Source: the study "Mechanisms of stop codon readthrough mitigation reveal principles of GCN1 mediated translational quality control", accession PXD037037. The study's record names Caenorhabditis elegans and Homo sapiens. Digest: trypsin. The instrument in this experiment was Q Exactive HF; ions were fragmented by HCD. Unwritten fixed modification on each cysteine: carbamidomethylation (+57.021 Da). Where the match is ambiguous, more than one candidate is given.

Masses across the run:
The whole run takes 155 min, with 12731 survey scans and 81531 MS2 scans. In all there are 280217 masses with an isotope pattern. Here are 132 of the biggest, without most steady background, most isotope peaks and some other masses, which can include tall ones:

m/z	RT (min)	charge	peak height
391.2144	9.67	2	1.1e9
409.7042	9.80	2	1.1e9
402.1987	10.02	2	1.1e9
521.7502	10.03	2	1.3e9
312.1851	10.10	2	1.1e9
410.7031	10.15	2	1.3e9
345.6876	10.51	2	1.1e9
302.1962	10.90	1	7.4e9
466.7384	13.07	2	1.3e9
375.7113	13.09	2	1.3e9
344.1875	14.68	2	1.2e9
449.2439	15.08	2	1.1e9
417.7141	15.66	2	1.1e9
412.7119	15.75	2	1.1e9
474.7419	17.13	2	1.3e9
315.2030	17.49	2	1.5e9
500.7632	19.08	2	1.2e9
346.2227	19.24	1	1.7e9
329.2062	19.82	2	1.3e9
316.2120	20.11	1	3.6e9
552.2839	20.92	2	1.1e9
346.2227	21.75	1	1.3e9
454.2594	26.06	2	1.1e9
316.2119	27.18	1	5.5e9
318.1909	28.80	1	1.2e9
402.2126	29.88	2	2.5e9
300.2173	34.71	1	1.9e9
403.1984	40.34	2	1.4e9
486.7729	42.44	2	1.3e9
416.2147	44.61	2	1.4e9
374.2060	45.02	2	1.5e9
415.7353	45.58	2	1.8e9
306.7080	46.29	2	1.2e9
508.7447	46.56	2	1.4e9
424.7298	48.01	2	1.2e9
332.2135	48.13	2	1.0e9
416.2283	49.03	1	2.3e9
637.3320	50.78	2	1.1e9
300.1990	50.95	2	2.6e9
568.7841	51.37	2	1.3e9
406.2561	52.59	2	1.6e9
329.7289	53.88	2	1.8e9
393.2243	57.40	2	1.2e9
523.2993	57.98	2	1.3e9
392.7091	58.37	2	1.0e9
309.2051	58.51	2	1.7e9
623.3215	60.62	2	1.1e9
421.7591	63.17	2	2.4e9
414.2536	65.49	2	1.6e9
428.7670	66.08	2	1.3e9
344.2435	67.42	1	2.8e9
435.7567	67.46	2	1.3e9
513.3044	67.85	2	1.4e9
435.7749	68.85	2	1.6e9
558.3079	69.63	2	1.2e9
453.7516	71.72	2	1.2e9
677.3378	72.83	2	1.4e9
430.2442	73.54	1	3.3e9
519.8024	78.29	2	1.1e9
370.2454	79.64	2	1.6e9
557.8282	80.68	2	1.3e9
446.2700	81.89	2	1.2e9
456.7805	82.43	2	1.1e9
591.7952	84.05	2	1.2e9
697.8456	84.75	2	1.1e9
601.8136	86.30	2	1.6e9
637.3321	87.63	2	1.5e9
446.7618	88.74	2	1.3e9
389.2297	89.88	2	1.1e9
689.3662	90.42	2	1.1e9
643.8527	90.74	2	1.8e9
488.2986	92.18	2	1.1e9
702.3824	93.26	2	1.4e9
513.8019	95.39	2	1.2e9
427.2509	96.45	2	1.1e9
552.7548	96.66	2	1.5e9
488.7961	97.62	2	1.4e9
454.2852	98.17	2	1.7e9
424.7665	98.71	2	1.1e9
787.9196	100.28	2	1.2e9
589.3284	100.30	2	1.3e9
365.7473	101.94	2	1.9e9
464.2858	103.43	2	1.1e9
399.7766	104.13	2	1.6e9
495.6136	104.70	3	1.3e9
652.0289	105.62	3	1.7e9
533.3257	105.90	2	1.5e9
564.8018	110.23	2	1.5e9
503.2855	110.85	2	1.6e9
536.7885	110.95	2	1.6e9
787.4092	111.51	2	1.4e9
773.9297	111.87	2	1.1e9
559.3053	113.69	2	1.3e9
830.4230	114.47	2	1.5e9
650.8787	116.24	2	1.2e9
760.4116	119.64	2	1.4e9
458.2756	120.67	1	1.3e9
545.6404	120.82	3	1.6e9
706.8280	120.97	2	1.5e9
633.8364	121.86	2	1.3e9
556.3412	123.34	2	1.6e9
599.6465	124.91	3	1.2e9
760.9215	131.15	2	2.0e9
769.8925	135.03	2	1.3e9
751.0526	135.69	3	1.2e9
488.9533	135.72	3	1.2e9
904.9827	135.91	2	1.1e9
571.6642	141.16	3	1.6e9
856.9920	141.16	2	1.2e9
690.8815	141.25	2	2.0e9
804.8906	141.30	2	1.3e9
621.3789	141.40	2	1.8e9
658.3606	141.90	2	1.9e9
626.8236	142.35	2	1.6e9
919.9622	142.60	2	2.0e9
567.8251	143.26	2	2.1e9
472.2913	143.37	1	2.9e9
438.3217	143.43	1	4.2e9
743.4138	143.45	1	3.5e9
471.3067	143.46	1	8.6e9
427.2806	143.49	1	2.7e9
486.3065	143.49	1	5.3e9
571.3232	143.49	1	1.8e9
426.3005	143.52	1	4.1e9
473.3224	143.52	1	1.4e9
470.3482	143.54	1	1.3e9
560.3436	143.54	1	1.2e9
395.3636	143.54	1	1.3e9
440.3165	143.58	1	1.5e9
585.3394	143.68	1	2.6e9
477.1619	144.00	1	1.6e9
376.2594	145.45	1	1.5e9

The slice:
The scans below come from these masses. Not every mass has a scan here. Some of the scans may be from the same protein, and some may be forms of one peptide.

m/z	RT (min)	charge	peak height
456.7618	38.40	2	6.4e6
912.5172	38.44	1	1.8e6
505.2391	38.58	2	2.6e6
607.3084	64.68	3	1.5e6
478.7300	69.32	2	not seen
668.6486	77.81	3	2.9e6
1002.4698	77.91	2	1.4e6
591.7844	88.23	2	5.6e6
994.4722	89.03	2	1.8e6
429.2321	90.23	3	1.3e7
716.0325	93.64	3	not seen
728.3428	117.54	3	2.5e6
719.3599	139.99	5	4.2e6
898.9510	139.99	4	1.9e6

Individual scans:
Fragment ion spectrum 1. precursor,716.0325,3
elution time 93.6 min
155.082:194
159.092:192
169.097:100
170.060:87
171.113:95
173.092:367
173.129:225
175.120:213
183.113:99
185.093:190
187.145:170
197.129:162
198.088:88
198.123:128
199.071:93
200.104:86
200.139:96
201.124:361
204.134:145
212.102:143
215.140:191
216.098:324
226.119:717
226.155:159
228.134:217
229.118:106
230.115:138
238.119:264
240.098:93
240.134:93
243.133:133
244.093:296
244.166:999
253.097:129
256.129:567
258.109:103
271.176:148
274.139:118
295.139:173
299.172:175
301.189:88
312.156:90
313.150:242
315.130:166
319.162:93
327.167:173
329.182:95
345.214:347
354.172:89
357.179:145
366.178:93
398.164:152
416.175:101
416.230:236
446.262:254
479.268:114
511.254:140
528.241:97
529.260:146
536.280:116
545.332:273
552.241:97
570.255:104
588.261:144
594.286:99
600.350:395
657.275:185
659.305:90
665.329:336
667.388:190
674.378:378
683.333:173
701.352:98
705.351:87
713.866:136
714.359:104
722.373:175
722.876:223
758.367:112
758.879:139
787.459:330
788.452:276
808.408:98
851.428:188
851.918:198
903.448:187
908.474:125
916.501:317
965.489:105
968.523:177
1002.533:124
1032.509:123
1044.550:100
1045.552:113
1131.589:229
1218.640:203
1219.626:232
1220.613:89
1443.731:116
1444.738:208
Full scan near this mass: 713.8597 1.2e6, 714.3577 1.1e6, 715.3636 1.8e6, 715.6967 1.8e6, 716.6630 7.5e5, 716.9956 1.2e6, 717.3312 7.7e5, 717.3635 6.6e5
Fragment annotation: 155.082 is b(2)-H2O+ | 173.092 is b(2)+ | 200.104 is AGA internal | 212.102 is TAG-H2O internal | 226.155 is y(2)-H2O+ | 230.115 is TAG internal | 244.093 is GAD internal | 244.166 is y(2)+ | 256.129 is b(3)-H2O+ | 274.139 is b(3)+ | 295.139 is PQS-H2O internal | 313.150 is PQS internal | 315.130 is AGAD internal | 327.167 is b(4)-H2O+ | 329.182 is y(6)-NH3++ | 345.214 is y(3)+ | 357.179 is GADL internal | 446.262 is y(4)+ | 528.241 is PQSSQ internal | 545.332 is y(5)+ | 570.255 is b(7)-H2O+ | 588.261 is b(7)+ | 665.329 is y(12)-NH3++ | 674.378 is y(6)+ | 683.333 is b(8)-H2O+ | 701.352 is b(8)+ | 713.866 is y(13)-NH3++ | 722.373 is y(13)++ | 722.876 is y(13)++ iso1 | 787.459 is y(7)+ | 916.501 is y(8)+ | 1044.550 is y(9)+ | 1045.552 is y(9)+ iso1 | 1131.589 is y(10)+ | 1218.640 is y(11)+ | 1443.731 is y(13)+ | 1444.738 is y(13)+ iso1
First choice: ATTAGADLPQSSQEIEVTTPK with an M+2 precursor, confident, 99%
From: Mitochondrial Ribosomal Protein, Small (mrps-30, O61818)

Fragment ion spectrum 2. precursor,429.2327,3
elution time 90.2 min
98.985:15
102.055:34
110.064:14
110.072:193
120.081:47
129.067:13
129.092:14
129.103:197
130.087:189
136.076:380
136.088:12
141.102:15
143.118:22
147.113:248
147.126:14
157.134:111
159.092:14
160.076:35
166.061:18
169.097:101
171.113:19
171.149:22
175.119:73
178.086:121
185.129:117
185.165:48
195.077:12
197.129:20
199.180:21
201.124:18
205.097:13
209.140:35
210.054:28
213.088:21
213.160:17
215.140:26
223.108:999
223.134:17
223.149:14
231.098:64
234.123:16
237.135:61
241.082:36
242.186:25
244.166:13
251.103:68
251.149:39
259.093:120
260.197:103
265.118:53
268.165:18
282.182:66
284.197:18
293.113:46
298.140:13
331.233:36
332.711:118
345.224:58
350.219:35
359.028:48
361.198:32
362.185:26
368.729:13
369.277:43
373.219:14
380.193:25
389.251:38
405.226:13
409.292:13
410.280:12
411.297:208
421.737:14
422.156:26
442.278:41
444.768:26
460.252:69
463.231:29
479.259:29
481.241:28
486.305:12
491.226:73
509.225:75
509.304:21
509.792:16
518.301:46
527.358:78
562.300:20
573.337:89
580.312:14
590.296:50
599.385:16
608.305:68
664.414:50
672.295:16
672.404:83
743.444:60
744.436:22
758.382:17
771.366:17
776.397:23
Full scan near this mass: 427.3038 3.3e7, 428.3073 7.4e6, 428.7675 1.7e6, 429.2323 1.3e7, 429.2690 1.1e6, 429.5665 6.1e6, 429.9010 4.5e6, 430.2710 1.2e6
Fragment annotation: 102.055 is imm E | 110.072 is imm H | 129.103 is y(1)-H2O+ | 130.087 is y(1)-NH3+ | 136.076 is imm Y | 141.102 is PA-CO internal | 147.113 is y(1)+ | 157.134 is AL-CO internal | 169.097 is PA internal | 185.129 is AL internal | 197.129 is VP internal | 209.140 is HV-CO internal | 223.108 is a(2)+ | 231.098 is EE-CO internal | 237.135 is HV internal | 241.082 is EE-H2O internal | 242.186 is y(2)-H2O+ | 251.103 is b(2)+ | 251.149 is IH internal | 259.093 is EE internal | 260.197 is y(2)+ | 265.118 is YE-CO internal | 268.165 is VPA internal | 282.182 is PAL internal | 293.113 is YE internal | 331.233 is y(3)+ | 332.711 is y(6)++ | 350.219 is IHV internal | 362.185 is EIH-H2O internal | 380.193 is EIH internal | 389.251 is y(7)++ | 405.226 is HVPA internal | 422.156 is YEE internal | 444.768 is y(8)-H2O++ | 479.259 is EIHV internal | 518.301 is y(9)++ | 527.358 is y(5)+ | 664.414 is y(6)+
First choice: SYEEIHVPALK, confident, 99%
From: U5 small nuclear ribonucleoprotein 200 kDa helicase (snrp-200, Q9U2G0)

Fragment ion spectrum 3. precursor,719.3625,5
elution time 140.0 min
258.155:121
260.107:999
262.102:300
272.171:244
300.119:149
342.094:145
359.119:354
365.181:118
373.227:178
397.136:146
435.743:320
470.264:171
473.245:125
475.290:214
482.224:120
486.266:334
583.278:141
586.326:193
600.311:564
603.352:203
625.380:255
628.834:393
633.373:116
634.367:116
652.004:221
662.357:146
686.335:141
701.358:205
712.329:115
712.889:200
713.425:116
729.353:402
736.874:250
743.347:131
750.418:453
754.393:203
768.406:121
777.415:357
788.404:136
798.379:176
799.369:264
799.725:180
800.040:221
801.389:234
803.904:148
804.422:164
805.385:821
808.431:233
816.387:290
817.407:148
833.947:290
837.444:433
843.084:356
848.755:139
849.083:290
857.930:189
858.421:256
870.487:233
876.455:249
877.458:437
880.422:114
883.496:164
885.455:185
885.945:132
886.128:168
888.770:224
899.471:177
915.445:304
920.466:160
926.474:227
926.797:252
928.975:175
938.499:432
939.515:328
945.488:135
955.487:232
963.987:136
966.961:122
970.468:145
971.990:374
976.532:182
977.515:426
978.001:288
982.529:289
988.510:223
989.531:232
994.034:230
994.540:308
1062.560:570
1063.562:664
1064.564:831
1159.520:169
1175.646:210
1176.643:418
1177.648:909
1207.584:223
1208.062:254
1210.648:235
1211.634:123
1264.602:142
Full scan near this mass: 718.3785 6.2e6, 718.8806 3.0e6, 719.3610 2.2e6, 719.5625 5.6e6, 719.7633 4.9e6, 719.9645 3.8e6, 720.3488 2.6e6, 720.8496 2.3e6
Fragment annotation: 258.155 is b(2)+ | 365.181 is b(6)++ | 475.290 is y(4)+ | 482.224 is PPTAD internal | 486.266 is b(4)+ | 583.278 is b(5)-NH3+ | 586.326 is y(5)-NH3+ | 600.311 is b(5)+ | 603.352 is y(5)+ | 701.358 is a(6)+ | 712.329 is b(6)-NH3+ | 729.353 is b(6)+ | 750.418 is y(6)+ | 798.379 is b(7)-H2O+ | 799.369 is b(7)-NH3+ | 805.385 is b(21)+++ | 816.387 is b(7)+ | 837.444 is y(7)+ | 843.084 is b(22)+++ | 888.770 is y(23)+++ | 920.466 is y(8)-H2O+ | 926.474 is y(24)+++ | 938.499 is y(8)+ | 955.487 is y(25)+++ | 966.961 is b(16)++ | 994.034 is y(18)++ | 994.540 is y(18)++ iso1 | 1062.560 is y(19)++ | 1159.520 is b(10)+ | 1207.584 is b(21)++
First choice: TRVENESLDDFYHGLRPPTADLQTSFQNTLK, confident, 99%
From: Mitochondrial Ribosomal Protein, Small (mrps-30, O61818)
Probably mixed in: DNEMLETIDIEDLPRPQK (3+), giving 359.119 is b(3)+ | 625.380 is y(5)+ | 982.529 is y(8)+ | 1210.648 is y(10)+

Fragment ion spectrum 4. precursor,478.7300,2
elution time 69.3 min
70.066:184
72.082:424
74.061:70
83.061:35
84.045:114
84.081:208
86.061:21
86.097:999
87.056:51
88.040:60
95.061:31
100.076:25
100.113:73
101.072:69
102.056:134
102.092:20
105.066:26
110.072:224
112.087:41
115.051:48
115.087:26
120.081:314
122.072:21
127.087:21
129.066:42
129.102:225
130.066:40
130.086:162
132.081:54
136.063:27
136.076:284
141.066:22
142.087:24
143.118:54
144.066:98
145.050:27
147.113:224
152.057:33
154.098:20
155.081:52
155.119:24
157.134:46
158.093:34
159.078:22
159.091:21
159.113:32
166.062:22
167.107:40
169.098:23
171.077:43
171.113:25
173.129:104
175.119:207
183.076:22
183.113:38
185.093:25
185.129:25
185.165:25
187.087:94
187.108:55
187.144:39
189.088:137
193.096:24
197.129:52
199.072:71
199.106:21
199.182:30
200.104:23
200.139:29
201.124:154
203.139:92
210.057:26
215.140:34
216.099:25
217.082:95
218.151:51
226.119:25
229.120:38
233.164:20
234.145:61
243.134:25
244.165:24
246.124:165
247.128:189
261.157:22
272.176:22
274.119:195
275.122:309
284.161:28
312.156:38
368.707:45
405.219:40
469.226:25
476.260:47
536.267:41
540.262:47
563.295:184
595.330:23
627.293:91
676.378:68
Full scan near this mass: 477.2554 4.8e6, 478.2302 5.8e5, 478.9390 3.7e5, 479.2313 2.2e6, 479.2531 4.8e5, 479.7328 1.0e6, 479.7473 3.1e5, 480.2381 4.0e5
Fragment annotation: 74.061 is imm T | 86.097 is imm L/I | 88.040 is a(1)+ | 112.087 is imm R-NH3 | 120.081 is imm F | 158.093 is y(1)-NH3+ | 175.119 is y(1)+ | 189.088 is a(2)+ | 199.072 is b(2)-H2O+ | 217.082 is b(2)+ | 312.156 is b(3)-H2O+ | 469.226 is y(3)+ | 476.260 is y(4)-CH4SO+ | 540.262 is y(4)+ | 563.295 is y(5)-CH4SO+ | 627.293 is y(5)+ | 676.378 is y(6)-CH4SO+
First choice: DTLSAFM(+15.99)R, confident, 98%
From: U5 small nuclear ribonucleoprotein 200 kDa helicase (snrp-200, Q9U2G0)

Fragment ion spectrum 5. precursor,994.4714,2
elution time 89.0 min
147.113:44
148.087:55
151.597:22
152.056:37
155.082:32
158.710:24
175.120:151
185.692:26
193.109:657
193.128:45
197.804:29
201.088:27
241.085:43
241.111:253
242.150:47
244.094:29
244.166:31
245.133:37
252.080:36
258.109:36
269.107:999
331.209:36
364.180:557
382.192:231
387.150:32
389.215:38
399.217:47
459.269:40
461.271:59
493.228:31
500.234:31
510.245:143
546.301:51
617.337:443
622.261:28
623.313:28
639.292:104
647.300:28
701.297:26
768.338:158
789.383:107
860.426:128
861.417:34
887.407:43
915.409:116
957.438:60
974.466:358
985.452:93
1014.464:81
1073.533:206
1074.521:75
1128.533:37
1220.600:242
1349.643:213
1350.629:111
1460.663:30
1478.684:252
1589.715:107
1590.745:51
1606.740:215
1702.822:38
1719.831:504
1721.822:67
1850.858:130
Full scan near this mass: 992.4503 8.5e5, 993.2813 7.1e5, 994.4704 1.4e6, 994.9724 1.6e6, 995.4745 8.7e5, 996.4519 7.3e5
Fragment annotation: 175.120 is y(1)+ | 241.111 is a(2)+ | 242.150 is LQ internal | 244.094 is AGD internal | 245.133 is ML internal | 258.109 is QE internal | 269.107 is b(2)+ | 331.209 is y(3)+ | 364.180 is b(3)-H2O+ | 382.192 is b(3)+ | 387.150 is QEE internal | 459.269 is y(5)+ | 493.228 is b(4)-NH3+ | 500.234 is LQEE internal | 510.245 is b(4)+ | 546.301 is y(6)+ | 617.337 is y(7)+ | 622.261 is b(5)-NH3+ | 639.292 is b(5)+ | 768.338 is b(6)+ | 789.383 is y(9)+ | 860.426 is y(10)+ | 887.407 is a(7)+ | 915.409 is b(7)+ | 957.438 is y(11)-NH3+ | 974.466 is y(11)+ | 985.452 is parent-H2O++ | 1014.464 is b(8)+ | 1073.533 is y(12)+ | 1220.600 is y(13)+ | 1349.643 is y(14)+ | 1460.663 is y(15)-H2O+ | 1478.684 is y(15)+ | 1589.715 is y(16)-NH3+ | 1606.740 is y(16)+ | 1702.822 is y(17)-NH3+ | 1719.831 is y(17)+ | 1850.858 is y(18)+
First choice: HMLQEEFVNAGDASGAGVR, confident, 99%
From: Mitochondrial Ribosomal Protein, Small (mrps-30, O61818)

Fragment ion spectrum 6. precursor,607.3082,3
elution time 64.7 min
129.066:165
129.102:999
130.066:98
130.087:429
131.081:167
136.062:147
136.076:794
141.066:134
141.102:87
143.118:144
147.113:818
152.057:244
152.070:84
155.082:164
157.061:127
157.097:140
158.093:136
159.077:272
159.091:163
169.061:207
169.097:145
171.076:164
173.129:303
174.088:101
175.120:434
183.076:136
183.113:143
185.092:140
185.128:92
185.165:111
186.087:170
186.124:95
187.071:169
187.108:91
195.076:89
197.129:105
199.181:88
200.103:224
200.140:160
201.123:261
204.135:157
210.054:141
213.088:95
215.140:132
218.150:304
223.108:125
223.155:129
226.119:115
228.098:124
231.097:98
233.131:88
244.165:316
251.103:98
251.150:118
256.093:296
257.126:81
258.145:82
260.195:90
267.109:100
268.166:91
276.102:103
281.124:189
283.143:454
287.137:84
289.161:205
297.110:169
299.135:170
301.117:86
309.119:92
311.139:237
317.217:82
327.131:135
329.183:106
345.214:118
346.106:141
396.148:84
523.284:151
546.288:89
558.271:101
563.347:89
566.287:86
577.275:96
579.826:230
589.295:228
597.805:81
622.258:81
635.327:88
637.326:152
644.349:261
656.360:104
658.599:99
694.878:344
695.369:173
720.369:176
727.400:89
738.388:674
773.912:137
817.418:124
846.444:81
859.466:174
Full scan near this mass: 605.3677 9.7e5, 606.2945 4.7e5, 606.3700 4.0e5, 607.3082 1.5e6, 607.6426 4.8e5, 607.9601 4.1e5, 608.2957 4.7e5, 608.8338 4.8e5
Fragment annotation: 129.102 is y(1)-H2O+ | 130.087 is y(1)-NH3+ | 147.113 is y(1)+ | 159.077 is a(2)+ | 169.061 is b(2)-H2O+ | 187.071 is b(2)+ | 200.140 is y(2)-H2O+ | 201.123 is y(2)-NH3+ | 218.150 is y(2)+ | 256.093 is b(3)-H2O+ | 327.131 is b(4)-H2O+ | 329.183 is y(3)-NH3+ | 523.284 is y(9)++ | 546.288 is y(5)+ | 579.826 is y(10)++ | 644.349 is y(11)++ | 694.878 is y(12)++ | 738.388 is y(13)++ | 773.912 is y(14)++ | 817.418 is y(15)++
First choice: EGSASTEILRTEAEQAK, confident, 99%
From: U5 small nuclear ribonucleoprotein 200 kDa helicase (snrp-200, Q9U2G0)

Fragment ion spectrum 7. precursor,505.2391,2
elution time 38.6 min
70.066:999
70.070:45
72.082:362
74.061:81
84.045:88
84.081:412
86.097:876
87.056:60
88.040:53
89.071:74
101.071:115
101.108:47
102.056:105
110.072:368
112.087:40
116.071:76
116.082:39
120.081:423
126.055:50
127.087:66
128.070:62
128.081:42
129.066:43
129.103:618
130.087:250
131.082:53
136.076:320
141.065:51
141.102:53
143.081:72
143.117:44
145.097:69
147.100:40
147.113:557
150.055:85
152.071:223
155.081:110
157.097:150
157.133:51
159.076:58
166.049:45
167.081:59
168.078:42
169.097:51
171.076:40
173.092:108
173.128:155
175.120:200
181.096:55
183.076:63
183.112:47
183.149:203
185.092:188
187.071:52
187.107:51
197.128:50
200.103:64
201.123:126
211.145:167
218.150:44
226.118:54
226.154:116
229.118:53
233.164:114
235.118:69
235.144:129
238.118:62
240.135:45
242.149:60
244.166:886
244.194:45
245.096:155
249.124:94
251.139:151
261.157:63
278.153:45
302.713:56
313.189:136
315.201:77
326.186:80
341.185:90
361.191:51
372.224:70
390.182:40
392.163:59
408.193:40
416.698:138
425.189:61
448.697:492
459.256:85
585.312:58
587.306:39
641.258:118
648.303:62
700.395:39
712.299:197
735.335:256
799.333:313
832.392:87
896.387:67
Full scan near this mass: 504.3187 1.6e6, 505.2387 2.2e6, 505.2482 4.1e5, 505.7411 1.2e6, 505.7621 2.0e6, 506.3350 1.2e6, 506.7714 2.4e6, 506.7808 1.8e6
Fragment annotation: 70.066 is imm P | 84.045 is imm E-H2O | 84.081 is imm K-NH3 | 86.097 is imm L/I | 101.108 is imm K | 102.056 is imm E | 129.103 is y(1)-H2O+ | 130.087 is y(1)-NH3+ | 147.113 is y(1)+ | 183.149 is a(2)+ | 211.145 is b(2)+ | 278.153 is y(2)+ | 361.191 is y(3)-CH4SO+ | 416.698 is y(8)-CH4SO++ | 425.189 is y(3)+ | 448.697 is y(8)++ | 641.258 is y(5)+ | 648.303 is y(6)-CH4SO+ | 712.299 is y(6)+ | 735.335 is y(7)-CH4SO+ | 799.333 is y(7)+ | 832.392 is y(8)-CH4SO+ | 896.387 is y(8)+
First choice: LPSASEM(+15.99)MK, probable, 90% / LPSASEMM(+15.99)K, unlikely, 5%
From: YtxH domain-containing protein (B0205.12, Q4W4Z5)

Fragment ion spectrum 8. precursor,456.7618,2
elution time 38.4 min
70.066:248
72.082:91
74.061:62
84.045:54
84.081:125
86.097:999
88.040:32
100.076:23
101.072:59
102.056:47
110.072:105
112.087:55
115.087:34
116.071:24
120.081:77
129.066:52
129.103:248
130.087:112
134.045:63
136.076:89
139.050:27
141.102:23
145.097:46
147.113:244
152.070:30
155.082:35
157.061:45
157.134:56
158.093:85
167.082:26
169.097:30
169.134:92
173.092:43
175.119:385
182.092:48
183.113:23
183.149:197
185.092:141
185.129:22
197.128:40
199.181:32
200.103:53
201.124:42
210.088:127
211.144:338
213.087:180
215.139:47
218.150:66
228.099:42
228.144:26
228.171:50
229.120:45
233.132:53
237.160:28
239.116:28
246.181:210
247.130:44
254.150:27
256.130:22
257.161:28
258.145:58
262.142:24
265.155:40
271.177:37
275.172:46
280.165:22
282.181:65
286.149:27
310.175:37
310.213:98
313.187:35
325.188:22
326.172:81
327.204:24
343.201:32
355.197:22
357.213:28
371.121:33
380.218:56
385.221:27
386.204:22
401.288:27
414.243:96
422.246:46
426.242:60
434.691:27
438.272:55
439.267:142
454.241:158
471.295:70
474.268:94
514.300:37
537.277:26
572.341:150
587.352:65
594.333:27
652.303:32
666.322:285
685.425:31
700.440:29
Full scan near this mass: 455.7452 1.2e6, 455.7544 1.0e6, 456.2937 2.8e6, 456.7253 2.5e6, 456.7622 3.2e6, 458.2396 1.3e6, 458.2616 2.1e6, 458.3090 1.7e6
Fragment annotation: 70.066 is imm P | 84.045 is imm Q-NH3 | 84.081 is imm K-NH3 | 86.097 is imm L/I | 88.040 is a(1)+ | 101.072 is imm Q | 129.103 is y(1)-H2O+ | 130.087 is y(1)-NH3+ | 147.113 is y(1)+ | 185.092 is a(2)+ | 213.087 is b(2)+ | 257.161 is y(2)-H2O+ | 258.145 is y(2)-NH3+ | 275.172 is y(2)+ | 313.187 is IAQ internal | 326.172 is b(3)+ | 385.221 is y(3)-H2O+ | 386.204 is y(3)-NH3+ | 474.268 is y(4)+ | 587.352 is y(5)+ | 700.440 is y(6)+
First choice: DPLIAQQK, confident, 99%
From: U5 small nuclear ribonucleoprotein 200 kDa helicase (snrp-200, Q9U2G0)

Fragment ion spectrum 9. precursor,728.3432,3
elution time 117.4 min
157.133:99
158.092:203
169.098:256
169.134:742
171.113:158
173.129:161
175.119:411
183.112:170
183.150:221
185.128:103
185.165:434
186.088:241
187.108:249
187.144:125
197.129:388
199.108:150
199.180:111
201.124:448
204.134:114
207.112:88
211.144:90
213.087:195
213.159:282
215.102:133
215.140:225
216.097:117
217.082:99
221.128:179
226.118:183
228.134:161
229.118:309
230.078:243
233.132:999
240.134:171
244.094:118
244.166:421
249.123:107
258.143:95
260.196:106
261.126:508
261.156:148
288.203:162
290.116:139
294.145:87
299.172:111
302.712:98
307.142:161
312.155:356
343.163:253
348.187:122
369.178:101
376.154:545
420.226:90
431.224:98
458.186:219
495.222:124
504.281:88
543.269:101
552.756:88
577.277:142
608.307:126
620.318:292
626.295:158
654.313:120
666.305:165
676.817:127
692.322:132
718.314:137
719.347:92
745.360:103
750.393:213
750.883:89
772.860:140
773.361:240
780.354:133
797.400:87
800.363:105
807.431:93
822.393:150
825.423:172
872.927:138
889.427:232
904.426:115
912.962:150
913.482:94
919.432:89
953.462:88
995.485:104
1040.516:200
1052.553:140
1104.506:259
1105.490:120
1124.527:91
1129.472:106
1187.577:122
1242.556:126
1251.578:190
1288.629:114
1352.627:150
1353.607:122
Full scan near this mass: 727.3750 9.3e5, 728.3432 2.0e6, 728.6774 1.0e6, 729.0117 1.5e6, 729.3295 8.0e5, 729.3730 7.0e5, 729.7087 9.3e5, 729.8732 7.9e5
Fragment annotation: 197.129 is b(2)-CH4SO+ | 233.132 is a(2)+ | 261.126 is b(2)+ | 261.156 is y(2)+ | 312.155 is b(3)-CH4SO+ | 343.163 is DLN internal | 348.187 is y(3)+ | 376.154 is b(3)+ | 431.224 is y(4)-CH4SO+ | 458.186 is DLND internal | 495.222 is y(4)+ | 552.756 is y(10)++ | 608.307 is y(5)+ | 626.295 is y(11)++ | 654.313 is b(6)-CH4SO+ | 676.817 is y(12)++ | 718.314 is b(6)+ | 745.360 is y(6)+ | 825.423 is y(8)-CH4SO+ | 889.427 is y(8)+ | 904.426 is y(16)++ | 1040.516 is y(10)-CH4SO+ | 1104.506 is y(10)+ | 1187.577 is y(11)-CH4SO+ | 1251.578 is y(11)+ | 1288.629 is y(12)-CH4SO+ | 1352.627 is y(12)+
First choice: M(+15.99)LDLNDLTFSQGSHLM(+15.99)SNK, confident, 99%
From: U5 small nuclear ribonucleoprotein 200 kDa helicase (snrp-200, Q9U2G0)

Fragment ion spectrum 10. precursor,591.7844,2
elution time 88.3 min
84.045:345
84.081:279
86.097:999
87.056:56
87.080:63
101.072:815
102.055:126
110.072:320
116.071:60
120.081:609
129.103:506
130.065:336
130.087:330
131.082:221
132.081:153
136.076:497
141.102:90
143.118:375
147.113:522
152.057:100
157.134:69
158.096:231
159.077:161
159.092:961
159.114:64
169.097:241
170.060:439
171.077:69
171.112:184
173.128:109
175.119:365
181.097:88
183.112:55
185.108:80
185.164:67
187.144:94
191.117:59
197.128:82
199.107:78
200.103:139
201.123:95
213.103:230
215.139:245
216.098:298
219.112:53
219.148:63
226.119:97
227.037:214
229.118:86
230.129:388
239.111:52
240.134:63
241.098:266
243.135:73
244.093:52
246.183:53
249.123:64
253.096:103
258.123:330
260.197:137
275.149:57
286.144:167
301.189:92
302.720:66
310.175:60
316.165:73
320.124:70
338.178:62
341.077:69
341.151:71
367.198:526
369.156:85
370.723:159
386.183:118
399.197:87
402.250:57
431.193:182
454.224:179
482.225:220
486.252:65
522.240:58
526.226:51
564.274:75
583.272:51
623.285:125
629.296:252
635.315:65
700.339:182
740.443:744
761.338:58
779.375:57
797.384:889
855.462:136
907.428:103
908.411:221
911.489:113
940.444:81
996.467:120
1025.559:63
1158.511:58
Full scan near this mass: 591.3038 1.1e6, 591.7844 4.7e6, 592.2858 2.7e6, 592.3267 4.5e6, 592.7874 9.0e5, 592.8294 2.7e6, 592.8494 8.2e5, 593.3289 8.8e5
Fragment annotation: 84.045 is imm Q-NH3 | 84.081 is imm K-NH3 | 101.072 is imm Q | 120.081 is imm F | 129.103 is y(1)-H2O+ | 130.087 is y(1)-NH3+ | 136.076 is imm Y | 147.113 is y(1)+ | 159.092 is imm W | 230.129 is a(2)+ | 258.123 is b(2)+ | 310.175 is y(2)+ | 316.165 is PAF internal | 320.124 is FDG internal | 367.198 is y(3)+ | 369.156 is b(3)-NH3+ | 386.183 is b(3)+ | 399.197 is y(7)++ | 431.193 is PAFD internal | 454.224 is y(8)-H2O++ | 482.225 is y(4)+ | 583.272 is parent-NH3++ | 629.296 is y(5)+ | 700.339 is y(6)+ | 779.375 is y(7)-H2O+ | 797.384 is y(7)+ | 907.428 is y(8)-H2O+ | 908.411 is y(8)-NH3+ | 996.467 is y(9)+
First choice: WAQPAFDGYK, confident, 99%
From: U5 small nuclear ribonucleoprotein 200 kDa helicase (snrp-200, Q9U2G0)

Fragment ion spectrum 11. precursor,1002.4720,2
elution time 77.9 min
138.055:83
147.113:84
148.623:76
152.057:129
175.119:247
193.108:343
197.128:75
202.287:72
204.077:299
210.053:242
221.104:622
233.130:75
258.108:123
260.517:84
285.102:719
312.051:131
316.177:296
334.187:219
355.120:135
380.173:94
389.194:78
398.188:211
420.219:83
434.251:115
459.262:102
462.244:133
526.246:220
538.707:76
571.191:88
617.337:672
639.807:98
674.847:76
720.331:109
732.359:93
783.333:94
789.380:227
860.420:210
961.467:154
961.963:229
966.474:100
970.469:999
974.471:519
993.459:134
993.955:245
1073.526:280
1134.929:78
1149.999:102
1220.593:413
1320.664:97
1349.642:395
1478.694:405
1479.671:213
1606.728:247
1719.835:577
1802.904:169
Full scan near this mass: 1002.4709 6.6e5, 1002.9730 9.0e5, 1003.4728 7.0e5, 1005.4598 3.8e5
Compared with scan 5, this peptide measures about 16.00 Da heavier. Recurring here: that scan's y(10)+, y(11)+, y(12)+, y(13)+, y(14)+, y(15)+, y(16)+ and y(17)+. Moved by the same mass: that scan's b(2)+ to 285.102, b(3)+ to 398.188, b(4)+ to 526.246.
Fragment annotation: 175.119 is y(1)+ | 221.104 is b(2)-CH4SO+ | 258.108 is QE internal | 285.102 is b(2)+ | 334.187 is b(3)-CH4SO+ | 380.173 is b(3)-H2O+ | 398.188 is b(3)+ | 459.262 is y(5)+ | 462.244 is b(4)-CH4SO+ | 526.246 is b(4)+ | 617.337 is y(7)+ | 720.331 is b(6)-CH4SO+ | 732.359 is y(8)+ | 789.380 is y(9)+ | 860.420 is y(10)+ | 966.474 is b(8)-CH4SO+ | 970.469 is parent-CH4SO++ | 974.471 is y(11)+ | 993.459 is parent-H2O++ | 993.955 is parent-NH3++ | 1073.526 is y(12)+ | 1220.593 is y(13)+ | 1349.642 is y(14)+ | 1478.694 is y(15)+ | 1606.728 is y(16)+ | 1719.835 is y(17)+
First choice: HM(+15.99)LQEEFVNAGDASGAGVR, confident, 98%
From: Mitochondrial Ribosomal Protein, Small (mrps-30, O61818)

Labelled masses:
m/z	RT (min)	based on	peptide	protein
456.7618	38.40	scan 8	DPLIAQQK	snrp-200
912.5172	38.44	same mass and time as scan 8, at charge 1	DPLIAQQK	snrp-200
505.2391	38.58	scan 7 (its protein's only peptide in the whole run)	LPSASEM(+15.99)MK (site uncertain)	YtxH domain-containing protein (Q4W4Z5) (rests on one peptide)
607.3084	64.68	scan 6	EGSASTEILRTEAEQAK	snrp-200
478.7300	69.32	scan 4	DTLSAFM(+15.99)R	snrp-200
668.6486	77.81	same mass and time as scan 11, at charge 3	HM(+15.99)LQEEFVNAGDASGAGVR	mrps-30
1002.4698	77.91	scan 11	HM(+15.99)LQEEFVNAGDASGAGVR	mrps-30
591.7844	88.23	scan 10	WAQPAFDGYK	snrp-200
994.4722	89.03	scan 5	HMLQEEFVNAGDASGAGVR	mrps-30
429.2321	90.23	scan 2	SYEEIHVPALK	snrp-200
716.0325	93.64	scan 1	ATTAGADLPQSSQEIEVTTPK with an M+2 precursor	mrps-30
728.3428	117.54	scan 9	M(+15.99)LDLNDLTFSQGSHLM(+15.99)SNK	snrp-200
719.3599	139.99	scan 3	TRVENESLDDFYHGLRPPTADLQTSFQNTLK	mrps-30
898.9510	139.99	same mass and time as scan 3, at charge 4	TRVENESLDDFYHGLRPPTADLQTSFQNTLK	mrps-30

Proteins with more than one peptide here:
- Scans 1, 3, 5 and 11: 3 peptides of Mitochondrial Ribosomal Protein, Small (mrps-30, O61818). These scans cover residues 18-38, 69-87 and 161-191 of its 523 residues.
- Scans 2, 4, 6, 8, 9 and 10: 6 peptides of U5 small nuclear ribonucleoprotein 200 kDa helicase (snrp-200, Q9U2G0). These scans cover residues 275-282, 402-420, 435-445, 464-473 and 739-763 of its 2145 residues.